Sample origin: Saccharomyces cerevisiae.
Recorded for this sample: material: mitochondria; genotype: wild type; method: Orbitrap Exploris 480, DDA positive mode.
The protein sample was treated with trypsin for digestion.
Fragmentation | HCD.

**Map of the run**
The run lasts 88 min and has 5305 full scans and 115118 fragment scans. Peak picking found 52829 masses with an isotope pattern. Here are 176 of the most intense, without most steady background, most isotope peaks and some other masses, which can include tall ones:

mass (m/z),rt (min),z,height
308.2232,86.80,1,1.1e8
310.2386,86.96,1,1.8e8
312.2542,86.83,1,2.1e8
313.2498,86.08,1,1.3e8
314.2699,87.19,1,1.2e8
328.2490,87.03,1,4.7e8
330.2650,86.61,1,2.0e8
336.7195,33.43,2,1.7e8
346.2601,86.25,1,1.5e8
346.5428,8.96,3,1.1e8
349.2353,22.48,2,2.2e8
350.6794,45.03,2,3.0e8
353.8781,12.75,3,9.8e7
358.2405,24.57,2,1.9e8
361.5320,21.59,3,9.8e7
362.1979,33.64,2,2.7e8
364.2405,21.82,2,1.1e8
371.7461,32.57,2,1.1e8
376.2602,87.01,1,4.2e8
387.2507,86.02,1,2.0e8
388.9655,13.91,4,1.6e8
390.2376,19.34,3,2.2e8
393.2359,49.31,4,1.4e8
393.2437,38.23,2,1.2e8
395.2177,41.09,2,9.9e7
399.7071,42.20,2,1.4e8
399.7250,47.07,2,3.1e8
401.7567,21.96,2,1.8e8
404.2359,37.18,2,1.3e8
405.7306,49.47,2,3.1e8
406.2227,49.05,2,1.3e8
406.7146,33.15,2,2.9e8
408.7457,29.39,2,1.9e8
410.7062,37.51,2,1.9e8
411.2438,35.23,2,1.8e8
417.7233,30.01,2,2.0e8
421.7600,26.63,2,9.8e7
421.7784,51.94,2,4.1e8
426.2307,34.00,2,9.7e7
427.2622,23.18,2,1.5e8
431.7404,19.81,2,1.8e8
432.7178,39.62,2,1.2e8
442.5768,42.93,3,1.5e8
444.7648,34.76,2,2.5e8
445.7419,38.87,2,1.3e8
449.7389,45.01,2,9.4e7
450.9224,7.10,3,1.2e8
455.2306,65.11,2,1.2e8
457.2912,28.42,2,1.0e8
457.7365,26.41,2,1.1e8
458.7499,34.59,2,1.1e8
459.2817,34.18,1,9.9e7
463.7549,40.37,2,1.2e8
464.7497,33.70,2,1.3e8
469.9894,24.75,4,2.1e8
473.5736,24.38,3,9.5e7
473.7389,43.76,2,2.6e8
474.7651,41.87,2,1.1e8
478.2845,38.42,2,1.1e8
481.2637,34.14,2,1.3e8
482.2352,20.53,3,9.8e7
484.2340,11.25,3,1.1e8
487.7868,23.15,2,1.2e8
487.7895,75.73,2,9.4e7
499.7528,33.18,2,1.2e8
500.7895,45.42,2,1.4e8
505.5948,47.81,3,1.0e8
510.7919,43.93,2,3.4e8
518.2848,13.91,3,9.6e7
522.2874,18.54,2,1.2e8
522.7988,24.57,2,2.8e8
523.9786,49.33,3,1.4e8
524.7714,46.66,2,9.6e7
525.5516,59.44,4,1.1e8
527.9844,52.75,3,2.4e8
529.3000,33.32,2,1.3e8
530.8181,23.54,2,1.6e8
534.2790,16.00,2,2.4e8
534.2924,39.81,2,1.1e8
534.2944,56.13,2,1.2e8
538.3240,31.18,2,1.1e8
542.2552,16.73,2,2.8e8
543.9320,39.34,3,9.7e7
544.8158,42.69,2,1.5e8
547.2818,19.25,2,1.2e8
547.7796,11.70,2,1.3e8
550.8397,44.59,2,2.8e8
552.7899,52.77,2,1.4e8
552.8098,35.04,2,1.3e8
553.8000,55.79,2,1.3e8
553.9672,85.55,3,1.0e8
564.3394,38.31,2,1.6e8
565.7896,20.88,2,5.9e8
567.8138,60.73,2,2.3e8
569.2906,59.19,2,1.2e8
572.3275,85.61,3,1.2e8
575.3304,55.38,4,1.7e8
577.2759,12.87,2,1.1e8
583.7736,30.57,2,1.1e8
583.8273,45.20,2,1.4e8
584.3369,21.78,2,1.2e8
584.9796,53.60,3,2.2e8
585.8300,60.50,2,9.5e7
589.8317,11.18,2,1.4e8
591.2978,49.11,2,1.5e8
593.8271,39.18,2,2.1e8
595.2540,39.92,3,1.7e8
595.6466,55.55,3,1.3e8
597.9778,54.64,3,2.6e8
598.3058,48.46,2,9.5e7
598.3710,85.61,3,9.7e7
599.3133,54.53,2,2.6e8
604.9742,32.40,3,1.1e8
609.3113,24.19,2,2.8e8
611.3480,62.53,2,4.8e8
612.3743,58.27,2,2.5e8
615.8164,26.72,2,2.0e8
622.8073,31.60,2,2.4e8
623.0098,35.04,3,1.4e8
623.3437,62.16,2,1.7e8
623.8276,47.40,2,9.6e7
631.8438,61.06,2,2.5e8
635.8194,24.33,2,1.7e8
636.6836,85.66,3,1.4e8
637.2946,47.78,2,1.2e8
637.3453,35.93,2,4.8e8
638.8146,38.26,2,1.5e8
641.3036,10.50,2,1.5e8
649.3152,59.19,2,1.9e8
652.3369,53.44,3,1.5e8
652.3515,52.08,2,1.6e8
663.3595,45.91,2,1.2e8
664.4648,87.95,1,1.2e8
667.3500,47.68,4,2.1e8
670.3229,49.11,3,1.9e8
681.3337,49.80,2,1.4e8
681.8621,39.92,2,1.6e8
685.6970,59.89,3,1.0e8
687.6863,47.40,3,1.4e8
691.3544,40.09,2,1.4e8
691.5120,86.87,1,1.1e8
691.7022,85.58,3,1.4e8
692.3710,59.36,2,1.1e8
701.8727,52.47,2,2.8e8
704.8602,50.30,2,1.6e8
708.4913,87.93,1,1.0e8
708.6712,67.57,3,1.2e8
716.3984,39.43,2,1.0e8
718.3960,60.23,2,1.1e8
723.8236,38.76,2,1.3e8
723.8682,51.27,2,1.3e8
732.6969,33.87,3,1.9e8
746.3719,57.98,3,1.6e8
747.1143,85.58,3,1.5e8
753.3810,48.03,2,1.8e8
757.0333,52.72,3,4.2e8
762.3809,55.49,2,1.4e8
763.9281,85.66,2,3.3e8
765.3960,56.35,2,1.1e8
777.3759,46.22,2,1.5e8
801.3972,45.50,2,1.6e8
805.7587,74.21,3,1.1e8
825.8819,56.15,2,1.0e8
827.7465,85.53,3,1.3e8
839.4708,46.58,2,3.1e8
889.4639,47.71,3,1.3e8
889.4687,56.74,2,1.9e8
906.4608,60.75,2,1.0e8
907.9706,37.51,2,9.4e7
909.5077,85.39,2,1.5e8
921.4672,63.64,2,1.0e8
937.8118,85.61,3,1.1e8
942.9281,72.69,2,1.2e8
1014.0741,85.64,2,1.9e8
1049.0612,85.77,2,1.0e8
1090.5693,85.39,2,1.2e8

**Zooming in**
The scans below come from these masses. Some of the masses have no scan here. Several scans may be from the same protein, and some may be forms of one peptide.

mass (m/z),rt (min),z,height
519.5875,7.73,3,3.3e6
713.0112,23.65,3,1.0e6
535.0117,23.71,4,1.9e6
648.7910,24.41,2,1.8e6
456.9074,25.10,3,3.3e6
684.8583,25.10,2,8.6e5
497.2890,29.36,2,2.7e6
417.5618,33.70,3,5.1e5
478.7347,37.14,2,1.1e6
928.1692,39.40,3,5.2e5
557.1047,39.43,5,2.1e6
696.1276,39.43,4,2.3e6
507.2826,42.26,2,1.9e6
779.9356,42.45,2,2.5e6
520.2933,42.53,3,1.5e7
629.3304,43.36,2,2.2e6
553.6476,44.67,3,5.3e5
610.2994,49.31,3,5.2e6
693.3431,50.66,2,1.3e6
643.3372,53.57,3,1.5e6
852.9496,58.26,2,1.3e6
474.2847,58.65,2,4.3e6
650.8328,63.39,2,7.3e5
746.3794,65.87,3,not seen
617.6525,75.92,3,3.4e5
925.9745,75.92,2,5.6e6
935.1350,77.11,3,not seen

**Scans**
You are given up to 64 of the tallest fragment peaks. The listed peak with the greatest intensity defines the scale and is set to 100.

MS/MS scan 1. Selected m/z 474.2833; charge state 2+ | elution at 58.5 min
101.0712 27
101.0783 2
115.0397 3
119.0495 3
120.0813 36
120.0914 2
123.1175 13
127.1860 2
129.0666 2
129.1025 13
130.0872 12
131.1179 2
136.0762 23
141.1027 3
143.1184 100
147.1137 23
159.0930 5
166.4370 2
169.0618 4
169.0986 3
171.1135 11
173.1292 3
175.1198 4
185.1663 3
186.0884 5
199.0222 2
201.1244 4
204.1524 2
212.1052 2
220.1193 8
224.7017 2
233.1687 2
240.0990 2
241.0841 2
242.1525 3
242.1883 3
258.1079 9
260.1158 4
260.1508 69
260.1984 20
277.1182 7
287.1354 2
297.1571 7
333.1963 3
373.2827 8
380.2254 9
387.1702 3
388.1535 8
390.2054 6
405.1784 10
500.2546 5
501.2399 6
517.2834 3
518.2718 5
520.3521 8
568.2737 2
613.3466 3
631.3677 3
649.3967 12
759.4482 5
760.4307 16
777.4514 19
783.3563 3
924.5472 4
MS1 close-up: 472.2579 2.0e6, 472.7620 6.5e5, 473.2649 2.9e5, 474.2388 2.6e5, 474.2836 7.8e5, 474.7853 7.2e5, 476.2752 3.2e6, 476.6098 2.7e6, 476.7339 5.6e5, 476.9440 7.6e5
Peak annotations:
* 147.1137 = y1 +K
* 260.1984 = y2 +L
* 373.2827 = y3 +L
* 520.3521 = y4 +F
* 649.3967 = y5 +E
* 777.4514 = y6 +Q
* 171.1135 = b2 +GL
* 129.1025 = y1-H2O
* 130.0872 = y1-NH3
* 242.1883 = y2-H2O
* 759.4482 = y6-H2O
* 760.4307 = y6-NH3
* 380.2254 = y6-H2O^2
* 143.1184 = a2
* 240.0990 = int(QE-H2O)
* 242.1525 = int(LQ)
* 258.1079 = int(QE)
* 277.1182 = int(EF)
* 387.1702 = int(QEF-H2O)
* 390.2054 = int(EFL)
* 405.1784 = int(QEF)
* 101.0712 = immonium Q
* 120.0813 = immonium F
Rank 1: GLQEFLLK - 99%

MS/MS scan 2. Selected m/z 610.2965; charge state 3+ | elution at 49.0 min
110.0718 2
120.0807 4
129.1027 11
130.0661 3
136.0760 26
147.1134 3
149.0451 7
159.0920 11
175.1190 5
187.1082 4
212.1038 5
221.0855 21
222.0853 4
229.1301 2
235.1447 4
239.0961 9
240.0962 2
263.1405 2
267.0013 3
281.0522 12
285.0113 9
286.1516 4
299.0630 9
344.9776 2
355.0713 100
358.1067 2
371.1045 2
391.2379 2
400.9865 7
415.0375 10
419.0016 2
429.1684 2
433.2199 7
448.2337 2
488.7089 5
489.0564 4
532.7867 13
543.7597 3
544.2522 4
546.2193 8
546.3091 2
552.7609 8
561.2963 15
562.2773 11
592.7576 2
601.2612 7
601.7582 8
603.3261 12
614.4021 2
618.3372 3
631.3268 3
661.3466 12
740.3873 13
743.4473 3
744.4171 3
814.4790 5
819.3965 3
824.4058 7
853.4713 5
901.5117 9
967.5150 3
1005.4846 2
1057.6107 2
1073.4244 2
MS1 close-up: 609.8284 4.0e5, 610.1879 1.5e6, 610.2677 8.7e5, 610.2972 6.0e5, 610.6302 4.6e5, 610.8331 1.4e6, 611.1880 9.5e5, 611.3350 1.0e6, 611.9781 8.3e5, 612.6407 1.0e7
Peak annotations:
* 175.1190 = y1 +R
* 448.2337 = y3 +SW
* 562.2773 = y4 +N
* 661.3466 = y5 +V
* 824.4058 = y6 +Y
* 263.1405 = b2 +YV
* 391.2379 = b3 +K
* 819.3965 = b7
* 1005.4846 = b8 +W
* 235.1447 = a2
* 136.0760 = immonium Y
* 159.0920 = immonium W
Rank 1: YVKPSEDWYVNSWR - 99%

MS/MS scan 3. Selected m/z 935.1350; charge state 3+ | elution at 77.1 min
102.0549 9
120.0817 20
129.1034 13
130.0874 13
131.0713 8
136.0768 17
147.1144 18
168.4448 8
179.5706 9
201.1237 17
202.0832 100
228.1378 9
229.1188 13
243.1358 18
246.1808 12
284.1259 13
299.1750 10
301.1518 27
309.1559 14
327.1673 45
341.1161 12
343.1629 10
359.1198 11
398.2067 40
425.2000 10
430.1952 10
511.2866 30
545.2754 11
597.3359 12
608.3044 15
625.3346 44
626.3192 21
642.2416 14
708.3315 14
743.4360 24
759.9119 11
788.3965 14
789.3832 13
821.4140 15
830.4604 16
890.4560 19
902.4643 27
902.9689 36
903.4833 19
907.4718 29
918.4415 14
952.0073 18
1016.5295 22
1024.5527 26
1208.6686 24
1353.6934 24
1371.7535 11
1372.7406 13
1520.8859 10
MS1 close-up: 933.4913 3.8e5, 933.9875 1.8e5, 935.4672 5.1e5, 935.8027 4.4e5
Peak annotations:
* 147.1144 = y1 +K
* 246.1808 = y2 +V
* 743.4360 = y7
* 830.4604 = y8 +S
* 1024.5527 = y10 +GH
* 1208.6686 = y12 +AI
* 1371.7535 = y13 +Y
* 759.9119 = y14^2 +F
* 902.4643 = y17^2 +N(deam)GL
* 952.0073 = y18^2 +V
* 1016.5295 = y19^2 +E
* 202.0832 = b2 +SN
* 301.1518 = b3 +V
* 430.1952 = b4 +E
* 129.1034 = y1-H2O
* 130.0874 = y1-NH3
* 1353.6934 = y13-H2O
* 284.1259 = b3-NH3
* 642.2416 = b6-NH3
* 201.1237 = int(VE-CO)
* 229.1188 = int(VE)
* 243.1358 = int(LE)
* 343.1629 = int(NVE)
* 359.1198 = int(END)
* 102.0549 = immonium E
* 120.0817 = immonium F
* 136.0768 = immonium Y
* 902.9689 = y17^2 iso1
Rank 1: SNVENDLEVN(deam)GLFYAIGHSPATDIVK - 95%

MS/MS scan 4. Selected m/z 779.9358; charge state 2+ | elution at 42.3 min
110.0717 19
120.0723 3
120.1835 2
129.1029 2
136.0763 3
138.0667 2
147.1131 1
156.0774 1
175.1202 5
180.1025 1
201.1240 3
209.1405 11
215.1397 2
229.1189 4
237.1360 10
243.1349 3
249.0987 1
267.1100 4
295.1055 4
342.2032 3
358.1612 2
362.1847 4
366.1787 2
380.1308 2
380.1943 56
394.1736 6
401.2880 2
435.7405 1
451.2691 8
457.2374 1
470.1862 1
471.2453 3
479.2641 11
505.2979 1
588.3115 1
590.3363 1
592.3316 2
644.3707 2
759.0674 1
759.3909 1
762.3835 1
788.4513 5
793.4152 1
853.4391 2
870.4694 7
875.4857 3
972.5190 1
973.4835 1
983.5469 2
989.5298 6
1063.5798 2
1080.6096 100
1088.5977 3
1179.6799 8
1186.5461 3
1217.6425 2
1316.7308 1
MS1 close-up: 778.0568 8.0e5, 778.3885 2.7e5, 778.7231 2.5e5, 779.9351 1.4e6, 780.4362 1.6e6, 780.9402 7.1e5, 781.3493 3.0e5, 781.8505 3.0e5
Peak annotations:
* 175.1202 = y1 +R
* 401.2880 = y3 +II
* 644.3707 = y5 +NE
* 870.4694 = y7 +PE
* 435.7405 = y7^2
* 983.5469 = y8 +L
* 1080.6096 = y9 +P
* 1179.6799 = y10 +V
* 590.3363 = y10^2
* 1316.7308 = y11 +H
* 243.1349 = b2 +IE
* 380.1943 = b3 +H
* 479.2641 = b4 +V
* 853.4391 = y7-NH3
* 1063.5798 = y9-NH3
* 362.1847 = b3-H2O
* 215.1397 = a2
* 451.2691 = a4
* 209.1405 = int(HV-CO)
* 237.1360 = int(HV)
* 249.0987 = int(EH-H2O)
* 267.1100 = int(EH)
* 366.1787 = int(EHV)
* 470.1862 = int(PENE)
* 110.0717 = immonium H
Rank 1: IEHVPLPENEIIR - 99%

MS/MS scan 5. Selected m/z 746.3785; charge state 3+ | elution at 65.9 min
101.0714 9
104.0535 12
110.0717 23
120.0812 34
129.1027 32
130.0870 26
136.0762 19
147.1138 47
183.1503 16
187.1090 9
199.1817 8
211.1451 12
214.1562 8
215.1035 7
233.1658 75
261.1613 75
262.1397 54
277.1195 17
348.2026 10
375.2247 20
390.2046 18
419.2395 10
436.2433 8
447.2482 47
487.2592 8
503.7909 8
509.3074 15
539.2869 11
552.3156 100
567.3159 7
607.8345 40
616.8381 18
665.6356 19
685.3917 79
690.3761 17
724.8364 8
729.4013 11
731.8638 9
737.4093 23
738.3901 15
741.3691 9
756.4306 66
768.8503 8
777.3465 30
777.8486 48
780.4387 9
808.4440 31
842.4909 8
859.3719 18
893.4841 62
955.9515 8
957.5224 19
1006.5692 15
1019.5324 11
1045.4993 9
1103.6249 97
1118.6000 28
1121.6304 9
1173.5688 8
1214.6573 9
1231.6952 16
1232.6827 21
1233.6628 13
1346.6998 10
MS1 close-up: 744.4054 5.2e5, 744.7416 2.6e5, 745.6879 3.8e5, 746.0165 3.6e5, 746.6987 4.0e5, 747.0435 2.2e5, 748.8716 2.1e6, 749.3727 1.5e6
Peak annotations:
* 147.1138 = y1 +K
* 436.2433 = y4 +TST
* 1045.4993 = y9
* 1173.5688 = y10 +Q
* 509.3074 = b5
* 737.4093 = b7 +EV
* 808.4440 = b8 +A
* 129.1027 = y1-H2O
* 130.0870 = y1-NH3
* 101.0714 = a1
* 214.1562 = a2
* 104.0535 = immonium M
* 136.0762 = immonium Y
Rank 1: QLPLGEVAQQQYDSMITSTK - 90%

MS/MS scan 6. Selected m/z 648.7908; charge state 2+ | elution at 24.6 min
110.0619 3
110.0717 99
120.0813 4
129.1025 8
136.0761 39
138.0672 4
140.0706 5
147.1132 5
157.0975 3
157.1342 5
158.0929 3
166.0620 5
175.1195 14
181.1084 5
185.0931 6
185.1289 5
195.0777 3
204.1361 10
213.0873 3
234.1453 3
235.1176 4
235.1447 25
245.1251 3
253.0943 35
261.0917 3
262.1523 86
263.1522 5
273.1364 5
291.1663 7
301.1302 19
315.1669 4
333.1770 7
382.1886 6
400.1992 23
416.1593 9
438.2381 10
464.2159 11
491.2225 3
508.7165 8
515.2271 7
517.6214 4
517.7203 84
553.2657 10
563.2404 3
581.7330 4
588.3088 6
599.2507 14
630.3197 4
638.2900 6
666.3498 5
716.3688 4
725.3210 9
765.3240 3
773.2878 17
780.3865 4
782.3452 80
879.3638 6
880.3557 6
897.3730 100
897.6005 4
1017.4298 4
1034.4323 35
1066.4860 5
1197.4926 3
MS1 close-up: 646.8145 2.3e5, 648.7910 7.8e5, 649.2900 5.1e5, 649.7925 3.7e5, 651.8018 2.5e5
Peak annotations:
* 147.1132 = y1 +K
* 234.1453 = y2 +S
* 291.1663 = y3 +G
* 438.2381 = y4 +F
* 553.2657 = y5 +D
* 666.3498 = y6 +L
* 780.3865 = y7 +N
* 1066.4860 = y10 +GDN
* 129.1025 = y1-H2O
* 382.1886 = y7-NH3^2
* 213.0873 = b2-H2O
* 120.0813 = immonium F
Rank 1: ETGDNNLDFGSK - 90%

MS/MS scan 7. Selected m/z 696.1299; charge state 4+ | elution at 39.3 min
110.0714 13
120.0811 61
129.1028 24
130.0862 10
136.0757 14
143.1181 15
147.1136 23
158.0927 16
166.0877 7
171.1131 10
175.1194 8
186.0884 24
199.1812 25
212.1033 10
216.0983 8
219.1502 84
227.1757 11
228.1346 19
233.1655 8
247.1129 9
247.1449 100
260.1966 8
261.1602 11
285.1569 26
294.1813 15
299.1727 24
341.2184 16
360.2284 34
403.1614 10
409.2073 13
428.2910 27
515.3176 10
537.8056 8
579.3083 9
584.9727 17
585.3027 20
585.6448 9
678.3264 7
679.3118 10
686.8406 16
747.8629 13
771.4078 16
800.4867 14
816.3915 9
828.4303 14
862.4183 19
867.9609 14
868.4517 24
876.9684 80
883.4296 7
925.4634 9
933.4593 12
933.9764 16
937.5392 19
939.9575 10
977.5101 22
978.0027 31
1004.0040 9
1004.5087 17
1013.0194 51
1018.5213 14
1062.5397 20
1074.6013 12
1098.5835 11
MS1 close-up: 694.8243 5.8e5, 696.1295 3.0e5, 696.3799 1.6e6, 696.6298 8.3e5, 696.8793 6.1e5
Peak annotations:
* 147.1136 = y1 +K
* 260.1966 = y2 +L
* 428.2910 = y4 +PA
* 515.3176 = y5 +S
* 800.4867 = y8 +TIA
* 937.5392 = y9 +H
* 1074.6013 = y10 +H
* 537.8056 = y10^2
* 771.4078 = y14^2
* 828.4303 = y15^2 +N
* 876.9684 = y16^2 +P
* 584.9727 = y16^3
* 933.9764 = y17^2 +N
* 977.5101 = y18^2 +S
* 1013.0194 = y19^2 +A
* 1062.5397 = y20^2 +V
* 247.1449 = b2 +VF
* 360.2284 = b3 +L
* 1098.5835 = b20^2
* 129.1028 = y1-H2O
* 130.0862 = y1-NH3
* 341.2184 = y7-H2O^2
* 867.9609 = y16-H2O^2
* 868.4517 = y16-NH3^2
* 925.4634 = y17-NH3^2
* 1004.0040 = y19-H2O^2
* 1004.5087 = y19-NH3^2
* 219.1502 = a2
* 143.1181 = int(AV-CO)
* 158.0927 = int(NA-CO)
* 171.1131 = int(AV)
* 186.0884 = int(NA)
* 199.1812 = int(LL-CO)
* 212.1033 = int(NP)
* 216.0983 = int(NT)
* 227.1757 = int(LL)
* 228.1346 = int(LN)
* 233.1655 = int(FL-CO)
* 261.1602 = int(FL)
* 285.1569 = int(NAV)
* 299.1727 = int(LNA)
* 679.3118 = int(PNTTQH)
* 110.0714 = immonium H
* 120.0811 = immonium F
* 585.3027 = y16^3 iso1
Rank 1: VFLLNAVASNPNTTQHHHTIASPALK - 99%

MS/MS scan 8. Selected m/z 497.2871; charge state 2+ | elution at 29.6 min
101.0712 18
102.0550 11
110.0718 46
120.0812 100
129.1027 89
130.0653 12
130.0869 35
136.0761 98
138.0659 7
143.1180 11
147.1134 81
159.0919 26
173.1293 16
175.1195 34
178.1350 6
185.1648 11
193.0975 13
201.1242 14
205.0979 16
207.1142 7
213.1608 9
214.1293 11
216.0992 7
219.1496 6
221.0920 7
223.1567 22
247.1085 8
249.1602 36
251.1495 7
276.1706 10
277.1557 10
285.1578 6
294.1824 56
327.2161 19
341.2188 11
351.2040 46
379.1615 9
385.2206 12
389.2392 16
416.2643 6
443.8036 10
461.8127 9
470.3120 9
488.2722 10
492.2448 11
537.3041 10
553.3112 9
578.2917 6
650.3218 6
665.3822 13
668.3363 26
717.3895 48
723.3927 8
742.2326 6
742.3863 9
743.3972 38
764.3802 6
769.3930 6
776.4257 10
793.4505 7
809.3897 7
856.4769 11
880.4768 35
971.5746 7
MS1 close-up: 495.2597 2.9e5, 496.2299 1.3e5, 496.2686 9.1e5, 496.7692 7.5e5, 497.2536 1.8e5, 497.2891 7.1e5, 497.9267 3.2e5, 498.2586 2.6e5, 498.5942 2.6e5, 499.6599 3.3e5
Peak annotations:
* 147.1134 = y1 +K
* 389.2392 = y3 +IE
* 665.3822 = y5 +YI
* 793.4505 = y6 +Q
* 880.4768 = y7 +S
* 201.1242 = b2 +LS
* 492.2448 = b4 +QY
* 129.1027 = y1-H2O
* 130.0869 = y1-NH3
* 776.4257 = y6-NH3
* 173.1293 = a2
* 488.2722 = p-H2O^2
* 379.1615 = int(SQY)
* 101.0712 = immonium Q
* 102.0550 = immonium E
* 136.0761 = immonium Y
Rank 1: LSQYIIEK - 99%
Probably mixed in: GRIPEDTWDFKK, 3+, precursor 497.93. Ions: b2 214.1293, b3 327.2161, y4 537.3041, b5 553.3112, b6 668.3363

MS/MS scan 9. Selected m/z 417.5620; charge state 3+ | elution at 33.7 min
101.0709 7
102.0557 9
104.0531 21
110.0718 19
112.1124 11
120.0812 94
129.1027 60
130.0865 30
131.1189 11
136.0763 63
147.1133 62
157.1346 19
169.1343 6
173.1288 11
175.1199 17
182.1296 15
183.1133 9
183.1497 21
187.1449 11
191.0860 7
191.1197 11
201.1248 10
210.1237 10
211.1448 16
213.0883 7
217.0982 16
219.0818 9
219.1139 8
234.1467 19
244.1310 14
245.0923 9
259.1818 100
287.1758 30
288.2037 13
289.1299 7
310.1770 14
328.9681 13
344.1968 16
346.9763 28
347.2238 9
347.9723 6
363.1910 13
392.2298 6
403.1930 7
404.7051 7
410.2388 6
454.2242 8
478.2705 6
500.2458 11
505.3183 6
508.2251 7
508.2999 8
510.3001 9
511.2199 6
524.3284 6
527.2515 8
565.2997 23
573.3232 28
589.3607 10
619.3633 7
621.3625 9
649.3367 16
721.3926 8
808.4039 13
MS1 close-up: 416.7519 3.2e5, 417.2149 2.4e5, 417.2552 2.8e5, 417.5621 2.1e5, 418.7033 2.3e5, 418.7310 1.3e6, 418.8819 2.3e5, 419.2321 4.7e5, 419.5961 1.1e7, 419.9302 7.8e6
Peak annotations:
* 147.1133 = y1 +K
* 234.1467 = y2 +S
* 347.2238 = y3 +I
* 478.2705 = y4 +M
* 565.2997 = y5 +S
* 244.1310 = b2 +KD
* 129.1027 = y1-H2O
* 130.0865 = y1-NH3
* 102.0557 = immonium E
* 104.0531 = immonium M
Rank 1: KDLESLSMISK - 99%

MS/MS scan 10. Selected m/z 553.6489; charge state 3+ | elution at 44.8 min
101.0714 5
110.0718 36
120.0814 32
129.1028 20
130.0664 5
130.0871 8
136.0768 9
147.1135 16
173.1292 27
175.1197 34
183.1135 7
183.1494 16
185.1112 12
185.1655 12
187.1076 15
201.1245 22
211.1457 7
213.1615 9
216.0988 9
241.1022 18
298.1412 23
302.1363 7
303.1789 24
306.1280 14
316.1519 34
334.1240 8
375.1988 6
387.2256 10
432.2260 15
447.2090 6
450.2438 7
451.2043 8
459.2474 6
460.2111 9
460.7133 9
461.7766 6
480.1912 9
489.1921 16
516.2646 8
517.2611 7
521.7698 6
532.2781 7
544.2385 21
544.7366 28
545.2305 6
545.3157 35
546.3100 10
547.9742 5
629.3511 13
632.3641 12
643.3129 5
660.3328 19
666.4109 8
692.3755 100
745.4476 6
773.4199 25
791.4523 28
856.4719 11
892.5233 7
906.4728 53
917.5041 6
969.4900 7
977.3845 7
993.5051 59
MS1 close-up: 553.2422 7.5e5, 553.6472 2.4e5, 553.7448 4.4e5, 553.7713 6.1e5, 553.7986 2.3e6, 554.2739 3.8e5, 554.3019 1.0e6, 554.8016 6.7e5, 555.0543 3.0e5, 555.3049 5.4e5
Peak annotations:
* 175.1197 = y1 +R
* 666.4109 = y5
* 917.5041 = y7 +NH
* 516.2646 = b4
* 629.3511 = b5 +L
* 856.4719 = b7 +IN
* 547.9742 = p-NH3^3
* 101.0714 = immonium Q
* 110.0718 = immonium H
* 120.0814 = immonium F
Rank 1: RFPDLINHLQIHR - 90%
Probably mixed in: LSDVFLEQR, 2+, precursor 553.80. Ions: b2 201.1245, y2 303.1789, b3 316.1519, y3 432.2260, y5 692.3755, y6 791.4523, y7 906.4728, y8 993.5051

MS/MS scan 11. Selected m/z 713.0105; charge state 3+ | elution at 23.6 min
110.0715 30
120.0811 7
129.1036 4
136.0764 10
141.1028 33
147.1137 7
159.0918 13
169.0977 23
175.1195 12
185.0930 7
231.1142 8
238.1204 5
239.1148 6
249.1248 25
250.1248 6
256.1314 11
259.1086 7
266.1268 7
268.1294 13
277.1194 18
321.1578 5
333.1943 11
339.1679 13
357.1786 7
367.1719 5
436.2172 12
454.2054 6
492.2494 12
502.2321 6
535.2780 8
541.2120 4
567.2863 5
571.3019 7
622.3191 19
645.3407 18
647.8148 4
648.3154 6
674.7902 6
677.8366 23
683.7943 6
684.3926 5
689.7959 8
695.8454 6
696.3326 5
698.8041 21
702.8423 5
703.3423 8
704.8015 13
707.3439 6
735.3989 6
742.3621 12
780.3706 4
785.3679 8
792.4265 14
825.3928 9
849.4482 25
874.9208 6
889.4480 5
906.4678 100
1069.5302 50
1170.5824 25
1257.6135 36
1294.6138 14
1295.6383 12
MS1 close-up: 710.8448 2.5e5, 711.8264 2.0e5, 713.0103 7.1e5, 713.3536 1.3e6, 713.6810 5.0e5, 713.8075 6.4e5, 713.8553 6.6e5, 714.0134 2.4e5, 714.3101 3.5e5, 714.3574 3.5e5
Peak annotations:
* 147.1137 = y1 +K
* 333.1943 = y2 +W
* 571.3019 = y4 +TH
* 684.3926 = y5 +L
* 1294.6138 = y11
* 647.8148 = y11^2
* 780.3706 = y13^2 +HQ
* 277.1194 = b2 +EF
* 129.1036 = y1-H2O
* 702.8423 = y12-H2O^2
* 259.1086 = b2-H2O
* 825.3928 = b7-H2O
* 249.1248 = a2
* 367.1719 = int(THQ)
* 454.2054 = int(STHQ)
* 110.0715 = immonium H
* 120.0811 = immonium F
* 159.0918 = immonium W
* 648.3154 = y11^2 iso1
Rank 1: EFISTHQPDSSSHLTHWK - 90%
Probably mixed in: APSTYGGGLSVSSSR, 2+, precursor 713.36. Ions: b2 169.0977, y1 175.1195, b3 256.1314, b4 357.1786, y4 436.2172, y6 622.3191, y7 735.3989, y8 792.4265, y9 849.4482, y10 906.4678, y11 1069.5302, y12 1170.5824, y13 1257.6135

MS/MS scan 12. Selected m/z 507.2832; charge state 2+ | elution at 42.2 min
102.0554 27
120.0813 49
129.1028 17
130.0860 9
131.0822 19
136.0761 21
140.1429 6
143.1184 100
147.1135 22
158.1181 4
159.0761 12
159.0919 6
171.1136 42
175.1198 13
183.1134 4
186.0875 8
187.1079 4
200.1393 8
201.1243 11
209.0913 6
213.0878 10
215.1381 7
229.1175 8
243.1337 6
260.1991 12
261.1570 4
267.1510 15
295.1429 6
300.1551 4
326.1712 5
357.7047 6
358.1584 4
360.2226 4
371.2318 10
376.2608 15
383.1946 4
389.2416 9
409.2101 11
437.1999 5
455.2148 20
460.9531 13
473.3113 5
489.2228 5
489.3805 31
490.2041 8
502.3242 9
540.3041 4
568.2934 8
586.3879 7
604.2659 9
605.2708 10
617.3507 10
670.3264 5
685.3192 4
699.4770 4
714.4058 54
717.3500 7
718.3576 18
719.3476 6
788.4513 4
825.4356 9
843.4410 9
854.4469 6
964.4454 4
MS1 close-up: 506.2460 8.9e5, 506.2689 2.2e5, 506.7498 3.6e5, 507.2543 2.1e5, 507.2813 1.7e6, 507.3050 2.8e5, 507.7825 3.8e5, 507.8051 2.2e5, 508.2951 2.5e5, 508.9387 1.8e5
Peak annotations:
* 147.1135 = y1 +K
* 260.1991 = y2 +L
* 389.2416 = y3 +E
* 502.3242 = y4 +I
* 617.3507 = y5 +D
* 714.4058 = y6 +P
* 357.7047 = y6^2
* 843.4410 = y7 +E
* 171.1136 = b2 +GL
* 300.1551 = b3 +E
* 129.1028 = y1-H2O
* 130.0860 = y1-NH3
* 371.2318 = y3-H2O
* 825.4356 = y7-H2O
* 143.1184 = a2
* 326.1712 = int(PDI)
* 455.2148 = int(LEPD)
* 102.0554 = immonium E
Rank 1: GLEPDIELK - 99%

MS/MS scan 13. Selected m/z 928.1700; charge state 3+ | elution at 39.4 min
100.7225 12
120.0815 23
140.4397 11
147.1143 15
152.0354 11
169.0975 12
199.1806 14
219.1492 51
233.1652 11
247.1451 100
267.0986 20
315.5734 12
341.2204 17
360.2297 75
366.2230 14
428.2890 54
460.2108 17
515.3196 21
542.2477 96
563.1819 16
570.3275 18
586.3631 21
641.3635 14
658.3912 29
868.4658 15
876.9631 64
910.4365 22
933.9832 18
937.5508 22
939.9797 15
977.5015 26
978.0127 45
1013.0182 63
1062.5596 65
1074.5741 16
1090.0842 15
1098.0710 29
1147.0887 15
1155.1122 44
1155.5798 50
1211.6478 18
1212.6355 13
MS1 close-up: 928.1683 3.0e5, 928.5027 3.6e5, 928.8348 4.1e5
Peak annotations:
* 147.1143 = y1 +K
* 428.2890 = y4 +PAL
* 515.3196 = y5 +S
* 586.3631 = y6 +A
* 937.5508 = y9 +HTI
* 876.9631 = y16^2
* 933.9832 = y17^2 +N
* 977.5015 = y18^2 +S
* 1013.0182 = y19^2 +A
* 1062.5596 = y20^2 +V
* 1098.0710 = y21^2 +A
* 247.1451 = b2 +VF
* 360.2297 = b3 +L
* 658.3912 = b6 +LNA
* 341.2204 = y7-H2O^2
* 570.3275 = b5-NH3
* 641.3635 = b6-NH3
* 219.1492 = a2
* 169.0975 = int(PA)
* 120.0815 = immonium F
Rank 1: VFLLNAVASNPNTTQHHHTIASPALK with an M+1 precursor - 99%

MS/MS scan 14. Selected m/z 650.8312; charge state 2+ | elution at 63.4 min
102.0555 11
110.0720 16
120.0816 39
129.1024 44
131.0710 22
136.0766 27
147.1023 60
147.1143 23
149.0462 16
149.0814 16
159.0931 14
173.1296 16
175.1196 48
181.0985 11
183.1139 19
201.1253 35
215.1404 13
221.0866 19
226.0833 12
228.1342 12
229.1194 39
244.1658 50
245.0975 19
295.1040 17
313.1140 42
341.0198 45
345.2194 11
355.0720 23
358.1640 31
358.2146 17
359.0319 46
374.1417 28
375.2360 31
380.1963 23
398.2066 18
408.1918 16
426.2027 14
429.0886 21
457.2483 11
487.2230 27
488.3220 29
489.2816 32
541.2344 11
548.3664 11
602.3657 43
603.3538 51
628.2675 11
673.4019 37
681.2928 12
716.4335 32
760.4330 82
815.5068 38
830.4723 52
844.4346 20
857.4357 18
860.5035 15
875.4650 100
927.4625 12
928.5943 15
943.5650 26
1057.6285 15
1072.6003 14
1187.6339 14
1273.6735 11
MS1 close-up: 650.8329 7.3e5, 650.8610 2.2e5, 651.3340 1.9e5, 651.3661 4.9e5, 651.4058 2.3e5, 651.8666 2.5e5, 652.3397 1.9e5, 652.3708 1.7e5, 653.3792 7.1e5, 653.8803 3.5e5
Peak annotations:
* 175.1196 = y1 +R
* 375.2360 = y3 +SI
* 489.2816 = y4 +N
* 602.3657 = y5 +L
* 673.4019 = y6 +A
* 760.4330 = y7 +S
* 875.4650 = y8 +D
* 226.0833 = b2 +(pyro)-QN
* 313.1140 = b3 +S
* 426.2027 = b4 +L
* 541.2344 = b5 +D
* 628.2675 = b6 +S
* 358.2146 = y3-NH3
* 295.1040 = b3-H2O
* 408.1918 = b4-H2O
* 681.2928 = b7-H2O
* 398.2066 = a4
Rank 1: (pyro)-QNSLDSALNSIR - 99%
Probably mixed in: LDELNIDLSLR, 2+, precursor 650.86. Ions: b2 229.1194, b3 358.1640, y4 488.3220, y5 603.3538, y6 716.4335, y7 830.4723, y8 943.5650, y9 1072.6003, y10 1187.6339

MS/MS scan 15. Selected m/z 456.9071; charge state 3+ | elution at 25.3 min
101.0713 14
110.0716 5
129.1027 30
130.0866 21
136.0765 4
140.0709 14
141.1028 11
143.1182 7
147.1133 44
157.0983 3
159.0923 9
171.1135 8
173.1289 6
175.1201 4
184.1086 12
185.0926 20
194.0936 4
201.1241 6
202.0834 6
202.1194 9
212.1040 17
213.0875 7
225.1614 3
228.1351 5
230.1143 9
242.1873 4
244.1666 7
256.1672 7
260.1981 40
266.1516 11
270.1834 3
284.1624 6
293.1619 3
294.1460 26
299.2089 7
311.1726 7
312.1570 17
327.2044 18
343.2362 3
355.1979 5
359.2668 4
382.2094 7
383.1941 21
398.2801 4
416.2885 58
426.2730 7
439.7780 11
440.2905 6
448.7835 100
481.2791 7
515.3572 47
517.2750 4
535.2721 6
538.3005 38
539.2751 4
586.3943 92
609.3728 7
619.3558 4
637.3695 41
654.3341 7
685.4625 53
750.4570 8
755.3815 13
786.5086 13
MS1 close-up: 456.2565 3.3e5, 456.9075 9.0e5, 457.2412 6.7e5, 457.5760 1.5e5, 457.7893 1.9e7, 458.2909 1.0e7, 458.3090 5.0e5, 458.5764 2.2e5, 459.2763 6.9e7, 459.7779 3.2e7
Peak annotations:
* 175.1201 = y1 +R
* 517.2750 = y4 +ENV
* 654.3341 = y5 +H
* 755.3815 = y6 +T
* 535.2721 = y9^2 +SNI
* 110.0716 = immonium H
* 159.0923 = immonium W
Rank 1: IWSNITHENVR - 90%

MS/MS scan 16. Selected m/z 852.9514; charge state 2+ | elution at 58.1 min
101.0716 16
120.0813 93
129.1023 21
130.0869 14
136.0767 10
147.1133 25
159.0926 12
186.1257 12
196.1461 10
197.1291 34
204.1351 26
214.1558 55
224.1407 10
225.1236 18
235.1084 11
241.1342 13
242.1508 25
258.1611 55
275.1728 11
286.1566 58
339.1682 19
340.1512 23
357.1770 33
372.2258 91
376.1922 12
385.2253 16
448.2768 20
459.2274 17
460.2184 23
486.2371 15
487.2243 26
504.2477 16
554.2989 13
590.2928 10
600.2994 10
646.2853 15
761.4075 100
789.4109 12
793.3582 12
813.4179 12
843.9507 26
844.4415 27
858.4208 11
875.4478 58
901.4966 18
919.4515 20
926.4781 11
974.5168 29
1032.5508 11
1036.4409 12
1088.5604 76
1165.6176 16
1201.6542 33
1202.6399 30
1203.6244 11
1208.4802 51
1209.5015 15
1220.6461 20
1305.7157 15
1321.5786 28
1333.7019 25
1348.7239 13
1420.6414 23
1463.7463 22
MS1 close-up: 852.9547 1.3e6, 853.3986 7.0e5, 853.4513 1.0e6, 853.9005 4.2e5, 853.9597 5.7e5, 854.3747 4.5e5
Peak annotations:
* 147.1133 = y1 +K
* 448.2768 = y4 +TSL
* 761.4075 = y7 +PSE
* 875.4478 = y8 +N
* 974.5168 = y9 +V
* 1088.5604 = y10 +N
* 1201.6542 = y11 +I
* 1348.7239 = y12 +F
* 1463.7463 = y13 +D
* 242.1508 = b2 +QL
* 357.1770 = b3 +D
* 504.2477 = b4 +F
* 129.1023 = y1-H2O
* 130.0869 = y1-NH3
* 858.4208 = y8-NH3
* 224.1407 = b2-H2O
* 225.1236 = b2-NH3
* 339.1682 = b3-H2O
* 340.1512 = b3-NH3
* 486.2371 = b4-H2O
* 487.2243 = b4-NH3
* 600.2994 = b5-NH3
* 813.4179 = b7-NH3
* 926.4781 = b8-H2O
* 101.0716 = a1
* 214.1558 = a2
* 843.9507 = p-H2O^2
* 844.4415 = p-NH3^2
* 120.0813 = immonium F
Rank 1: QLDFINVNPSETSLK - 99%

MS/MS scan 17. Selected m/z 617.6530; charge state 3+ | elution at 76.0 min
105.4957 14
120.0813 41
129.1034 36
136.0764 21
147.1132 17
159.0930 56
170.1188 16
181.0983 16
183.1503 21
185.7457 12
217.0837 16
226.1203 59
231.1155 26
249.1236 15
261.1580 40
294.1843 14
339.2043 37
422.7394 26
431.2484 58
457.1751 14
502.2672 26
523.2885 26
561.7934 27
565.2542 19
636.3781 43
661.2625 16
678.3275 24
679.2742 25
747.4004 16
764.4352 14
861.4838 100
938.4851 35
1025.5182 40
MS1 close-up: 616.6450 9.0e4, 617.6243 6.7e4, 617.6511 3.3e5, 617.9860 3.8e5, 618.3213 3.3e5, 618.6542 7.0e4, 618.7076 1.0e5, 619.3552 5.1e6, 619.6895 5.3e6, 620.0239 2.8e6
Peak annotations:
* 147.1132 = y1 +K
* 261.1580 = y2 +N
* 523.2885 = y4 +YV
* 636.3781 = y5 +L
* 764.4352 = y6 +Q
* 861.4838 = y7 +P
* 431.2484 = y7^2
* 679.2742 = b5
* 129.1034 = y1-H2O
* 747.4004 = y6-NH3
* 422.7394 = y7-NH3^2
* 661.2625 = b5-H2O
* 249.1236 = a2
* 217.0837 = int(SE)
* 226.1203 = int(PQ)
* 339.2043 = int(IPQ)
* 502.2672 = int(PQLY)
* 120.0813 = immonium F
* 136.0764 = immonium Y
* 159.0930 = immonium W
Rank 1: EFSEWPTIPQLYVNK - 99%

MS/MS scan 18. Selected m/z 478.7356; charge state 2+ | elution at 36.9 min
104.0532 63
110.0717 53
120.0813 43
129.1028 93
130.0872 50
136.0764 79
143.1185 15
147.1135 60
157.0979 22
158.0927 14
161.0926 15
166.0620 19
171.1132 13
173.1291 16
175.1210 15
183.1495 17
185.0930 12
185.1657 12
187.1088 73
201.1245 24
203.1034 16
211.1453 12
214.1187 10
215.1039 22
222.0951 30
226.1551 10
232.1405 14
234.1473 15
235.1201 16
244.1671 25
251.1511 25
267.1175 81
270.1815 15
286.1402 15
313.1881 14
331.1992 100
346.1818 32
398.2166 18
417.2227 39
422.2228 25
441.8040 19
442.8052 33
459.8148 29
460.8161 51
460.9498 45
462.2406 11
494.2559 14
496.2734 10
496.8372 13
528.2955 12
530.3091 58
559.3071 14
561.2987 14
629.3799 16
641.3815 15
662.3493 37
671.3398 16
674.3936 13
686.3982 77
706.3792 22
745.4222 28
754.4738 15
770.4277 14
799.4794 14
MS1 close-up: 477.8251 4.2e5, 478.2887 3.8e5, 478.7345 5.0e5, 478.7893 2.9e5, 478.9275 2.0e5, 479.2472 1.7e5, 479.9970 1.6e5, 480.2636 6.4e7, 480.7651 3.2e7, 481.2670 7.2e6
Peak annotations:
* 147.1135 = y1 +K
* 234.1473 = y2 +S
* 331.1992 = y3 +P
* 462.2406 = y4 +M
* 129.1028 = y1-H2O
* 130.0872 = y1-NH3
* 313.1881 = y3-H2O
* 267.1175 = a2
* 104.0532 = immonium M
* 136.0764 = immonium Y
Rank 1: MYSLMPSK - 99%

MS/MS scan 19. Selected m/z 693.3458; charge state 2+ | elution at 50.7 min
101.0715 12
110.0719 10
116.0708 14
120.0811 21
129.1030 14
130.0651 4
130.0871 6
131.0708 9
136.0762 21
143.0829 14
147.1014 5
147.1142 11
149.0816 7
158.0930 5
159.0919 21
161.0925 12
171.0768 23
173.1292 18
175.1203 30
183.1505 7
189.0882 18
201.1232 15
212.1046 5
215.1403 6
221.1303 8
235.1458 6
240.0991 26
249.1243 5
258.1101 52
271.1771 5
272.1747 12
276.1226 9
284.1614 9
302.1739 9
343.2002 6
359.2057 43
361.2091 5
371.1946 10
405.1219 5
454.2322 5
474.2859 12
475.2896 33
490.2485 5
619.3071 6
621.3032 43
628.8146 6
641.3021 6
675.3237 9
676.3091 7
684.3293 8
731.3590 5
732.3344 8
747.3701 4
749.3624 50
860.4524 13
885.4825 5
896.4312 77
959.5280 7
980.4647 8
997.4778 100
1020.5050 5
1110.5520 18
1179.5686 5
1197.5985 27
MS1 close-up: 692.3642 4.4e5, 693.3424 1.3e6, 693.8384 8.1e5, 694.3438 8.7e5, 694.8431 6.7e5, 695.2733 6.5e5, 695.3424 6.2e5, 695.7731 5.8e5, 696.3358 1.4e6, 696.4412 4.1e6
Peak annotations:
* 175.1203 = y1 +R
* 272.1747 = y2 +P
* 359.2057 = y3 +S
* 621.3032 = y5 +FD
* 749.3624 = y6 +Q
* 896.4312 = y7 +F
* 997.4778 = y8 +T
* 1197.5985 = y10 +SL
* 189.0882 = b2 +ST
* 276.1226 = b3 +S
* 490.2485 = b5 +LT
* 158.0930 = y1-NH3
* 731.3590 = y6-H2O
* 732.3344 = y6-NH3
* 171.0768 = b2-H2O
* 258.1101 = b3-H2O
* 371.1946 = b4-H2O
* 619.3071 = b6-H2O
* 747.3701 = b7-H2O
* 161.0925 = a2
* 173.1292 = int(SL-CO)
* 201.1232 = int(SL)
* 215.1403 = int(LT)
* 221.1303 = int(TF-CO)
* 249.1243 = int(TF)
* 284.1614 = int(TSL-H2O)
* 302.1739 = int(TSL)
* 101.0715 = immonium Q
* 120.0811 = immonium F
Rank 1: STSLTFQFDSPR - 90%

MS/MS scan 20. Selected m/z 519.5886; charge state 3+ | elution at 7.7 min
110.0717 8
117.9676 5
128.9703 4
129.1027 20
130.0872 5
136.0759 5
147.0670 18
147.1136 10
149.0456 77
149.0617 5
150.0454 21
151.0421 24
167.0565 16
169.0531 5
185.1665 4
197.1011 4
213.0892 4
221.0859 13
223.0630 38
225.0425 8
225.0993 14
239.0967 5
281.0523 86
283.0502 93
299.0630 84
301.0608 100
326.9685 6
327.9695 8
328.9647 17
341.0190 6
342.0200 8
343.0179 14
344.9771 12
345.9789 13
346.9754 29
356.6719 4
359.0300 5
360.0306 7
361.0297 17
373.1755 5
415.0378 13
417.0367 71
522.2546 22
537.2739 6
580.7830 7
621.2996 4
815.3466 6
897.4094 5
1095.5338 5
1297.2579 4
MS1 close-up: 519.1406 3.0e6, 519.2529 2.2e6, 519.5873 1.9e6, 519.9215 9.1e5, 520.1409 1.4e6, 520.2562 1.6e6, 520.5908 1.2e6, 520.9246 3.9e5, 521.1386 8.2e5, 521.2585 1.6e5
Peak annotations: nothing assigned
Rank 1: no peptide assigned

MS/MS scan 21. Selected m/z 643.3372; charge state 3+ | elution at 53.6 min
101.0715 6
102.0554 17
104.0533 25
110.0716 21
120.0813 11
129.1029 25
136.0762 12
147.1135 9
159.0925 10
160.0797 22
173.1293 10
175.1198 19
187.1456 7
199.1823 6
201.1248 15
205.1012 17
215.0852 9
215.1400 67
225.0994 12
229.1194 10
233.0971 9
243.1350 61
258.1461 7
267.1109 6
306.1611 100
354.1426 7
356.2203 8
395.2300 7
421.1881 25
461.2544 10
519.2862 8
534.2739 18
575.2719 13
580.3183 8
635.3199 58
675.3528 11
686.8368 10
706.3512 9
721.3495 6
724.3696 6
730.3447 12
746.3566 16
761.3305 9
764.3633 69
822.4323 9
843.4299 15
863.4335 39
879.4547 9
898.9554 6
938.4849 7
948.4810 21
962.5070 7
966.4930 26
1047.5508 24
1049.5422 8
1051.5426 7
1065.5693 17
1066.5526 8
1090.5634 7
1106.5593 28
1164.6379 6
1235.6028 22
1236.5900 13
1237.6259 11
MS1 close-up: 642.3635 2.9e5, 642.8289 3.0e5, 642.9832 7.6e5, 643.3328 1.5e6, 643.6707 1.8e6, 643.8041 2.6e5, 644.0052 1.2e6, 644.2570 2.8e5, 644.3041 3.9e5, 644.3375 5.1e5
Peak annotations:
* 175.1198 = y1 +R
* 306.1611 = y2 +M
* 421.1881 = y3 +D
* 534.2739 = y4 +I
* 635.3199 = y5 +T
* 764.3633 = y6 +E
* 863.4335 = y7 +V
* 962.5070 = y8 +V
* 1049.5422 = y9 +S
* 1106.5593 = y10 +G
* 1235.6028 = y11 +E
* 686.8368 = y12^2 +H
* 730.3447 = y13^2 +S
* 843.4299 = y15^2 +IL
* 243.1350 = b2 +LE
* 356.2203 = b3 +I
* 822.4323 = b7
* 879.4547 = b8 +G
* 966.4930 = b9 +S
* 1065.5693 = b10 +V
* 1164.6379 = b11 +V
* 746.3566 = y6-H2O
* 721.3495 = y13-H2O^2
* 898.9554 = y16-H2O^2
* 948.4810 = b9-H2O
* 1047.5508 = b10-H2O
* 215.1400 = a2
* 173.1293 = int(LS-CO)
* 201.1248 = int(LS)
* 225.0994 = int(SH)
* 229.1194 = int(VE)
* 267.1109 = int(HE)
* 354.1426 = int(SHE)
* 102.0554 = immonium E
* 104.0533 = immonium M
* 110.0716 = immonium H
Rank 1: LEILSHEGSVVETIDMR - 99%

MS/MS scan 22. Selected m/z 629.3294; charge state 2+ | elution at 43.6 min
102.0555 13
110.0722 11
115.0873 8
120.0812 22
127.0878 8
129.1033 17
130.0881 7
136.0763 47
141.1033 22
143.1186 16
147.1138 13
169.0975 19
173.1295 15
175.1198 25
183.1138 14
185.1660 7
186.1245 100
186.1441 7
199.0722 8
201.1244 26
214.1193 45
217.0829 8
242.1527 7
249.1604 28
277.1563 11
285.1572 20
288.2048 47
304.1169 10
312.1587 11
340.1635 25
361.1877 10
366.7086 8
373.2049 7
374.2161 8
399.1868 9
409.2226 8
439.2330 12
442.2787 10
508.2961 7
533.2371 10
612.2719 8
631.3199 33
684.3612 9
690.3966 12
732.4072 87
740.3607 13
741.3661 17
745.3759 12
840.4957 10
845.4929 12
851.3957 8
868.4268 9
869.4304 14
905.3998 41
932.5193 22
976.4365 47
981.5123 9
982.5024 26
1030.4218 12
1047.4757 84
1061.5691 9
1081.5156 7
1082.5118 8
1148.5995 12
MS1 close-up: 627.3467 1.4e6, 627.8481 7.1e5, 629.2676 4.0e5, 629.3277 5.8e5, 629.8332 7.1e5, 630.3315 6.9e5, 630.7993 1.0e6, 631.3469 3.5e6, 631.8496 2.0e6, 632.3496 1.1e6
Peak annotations:
* 175.1198 = y1 +R
* 740.3607 = y6
* 868.4268 = y7 +Q
* 981.5123 = y8 +I
* 277.1563 = b2 +YI
* 851.3957 = y7-NH3
* 249.1604 = a2
* 136.0763 = immonium Y
Rank 1: YIIQYSDISR - 90%

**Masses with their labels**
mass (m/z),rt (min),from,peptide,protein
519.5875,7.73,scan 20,unlabelled,-
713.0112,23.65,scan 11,EFISTHQPDSSSHLTHWK,SLS1
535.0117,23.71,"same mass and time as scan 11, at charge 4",EFISTHQPDSSSHLTHWK,SLS1
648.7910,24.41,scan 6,ETGDNNLDFGSK,SLS1
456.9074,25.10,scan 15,IWSNITHENVR,SLS1
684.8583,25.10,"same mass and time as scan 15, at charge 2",IWSNITHENVR,SLS1
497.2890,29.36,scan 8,LSQYIIEK,SLS1
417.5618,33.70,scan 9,KDLESLSMISK,DSS1
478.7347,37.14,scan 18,MYSLMPSK,SLS1
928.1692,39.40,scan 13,VFLLNAVASNPNTTQHHHTIASPALK with an M+1 precursor,SLS1
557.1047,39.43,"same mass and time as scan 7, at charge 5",VFLLNAVASNPNTTQHHHTIASPALK,SLS1
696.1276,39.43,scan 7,VFLLNAVASNPNTTQHHHTIASPALK,SLS1
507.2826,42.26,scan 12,GLEPDIELK,DSS1
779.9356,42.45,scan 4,IEHVPLPENEIIR,MRP49
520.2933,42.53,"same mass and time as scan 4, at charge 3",IEHVPLPENEIIR,MRP49
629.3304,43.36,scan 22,YIIQYSDISR,SLS1
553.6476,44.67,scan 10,RFPDLINHLQIHR,DSS1
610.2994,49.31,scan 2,YVKPSEDWYVNSWR,DSS1
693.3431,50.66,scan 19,STSLTFQFDSPR,SLS1
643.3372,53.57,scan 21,LEILSHEGSVVETIDMR,MRP49
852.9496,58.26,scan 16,QLDFINVNPSETSLK,SLS1
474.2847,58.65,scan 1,GLQEFLLK,SLS1
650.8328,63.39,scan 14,(pyro)-QNSLDSALNSIR,SLS1
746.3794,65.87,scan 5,QLPLGEVAQQQYDSMITSTK,DSS1
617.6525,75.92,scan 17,EFSEWPTIPQLYVNK,GRX5
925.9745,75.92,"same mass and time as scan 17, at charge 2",EFSEWPTIPQLYVNK,GRX5
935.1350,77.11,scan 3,SNVENDLEVN(deam)GLFYAIGHSPATDIVK,TRR2

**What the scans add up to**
- Scans 1, 6, 7, 8, 11, 13, 14, 15, 16, 18, 19 and 22: 11 peptides of Sigma-like sequence protein 1, mitochondrial (SLS1, P42900). These scans cover residues 67-78, 85-96, 128-145, 149-156, 174-185, 237-255, 293-318, 542-549, 601-610 and 620-634 of its 643 residues.
- Scans 2, 5, 9, 10 and 12: 5 peptides of Exoribonuclease II, mitochondrial (DSS1, P39112). These scans cover residues 83-91, 108-121, 683-693, 773-792 and 838-850 of its 969 residues.
- Scans 4 and 21: 2 peptides of Large ribosomal subunit protein mL61 (MRP49, P32388). These scans cover residues 86-102 and 117-129 of its 137 residues.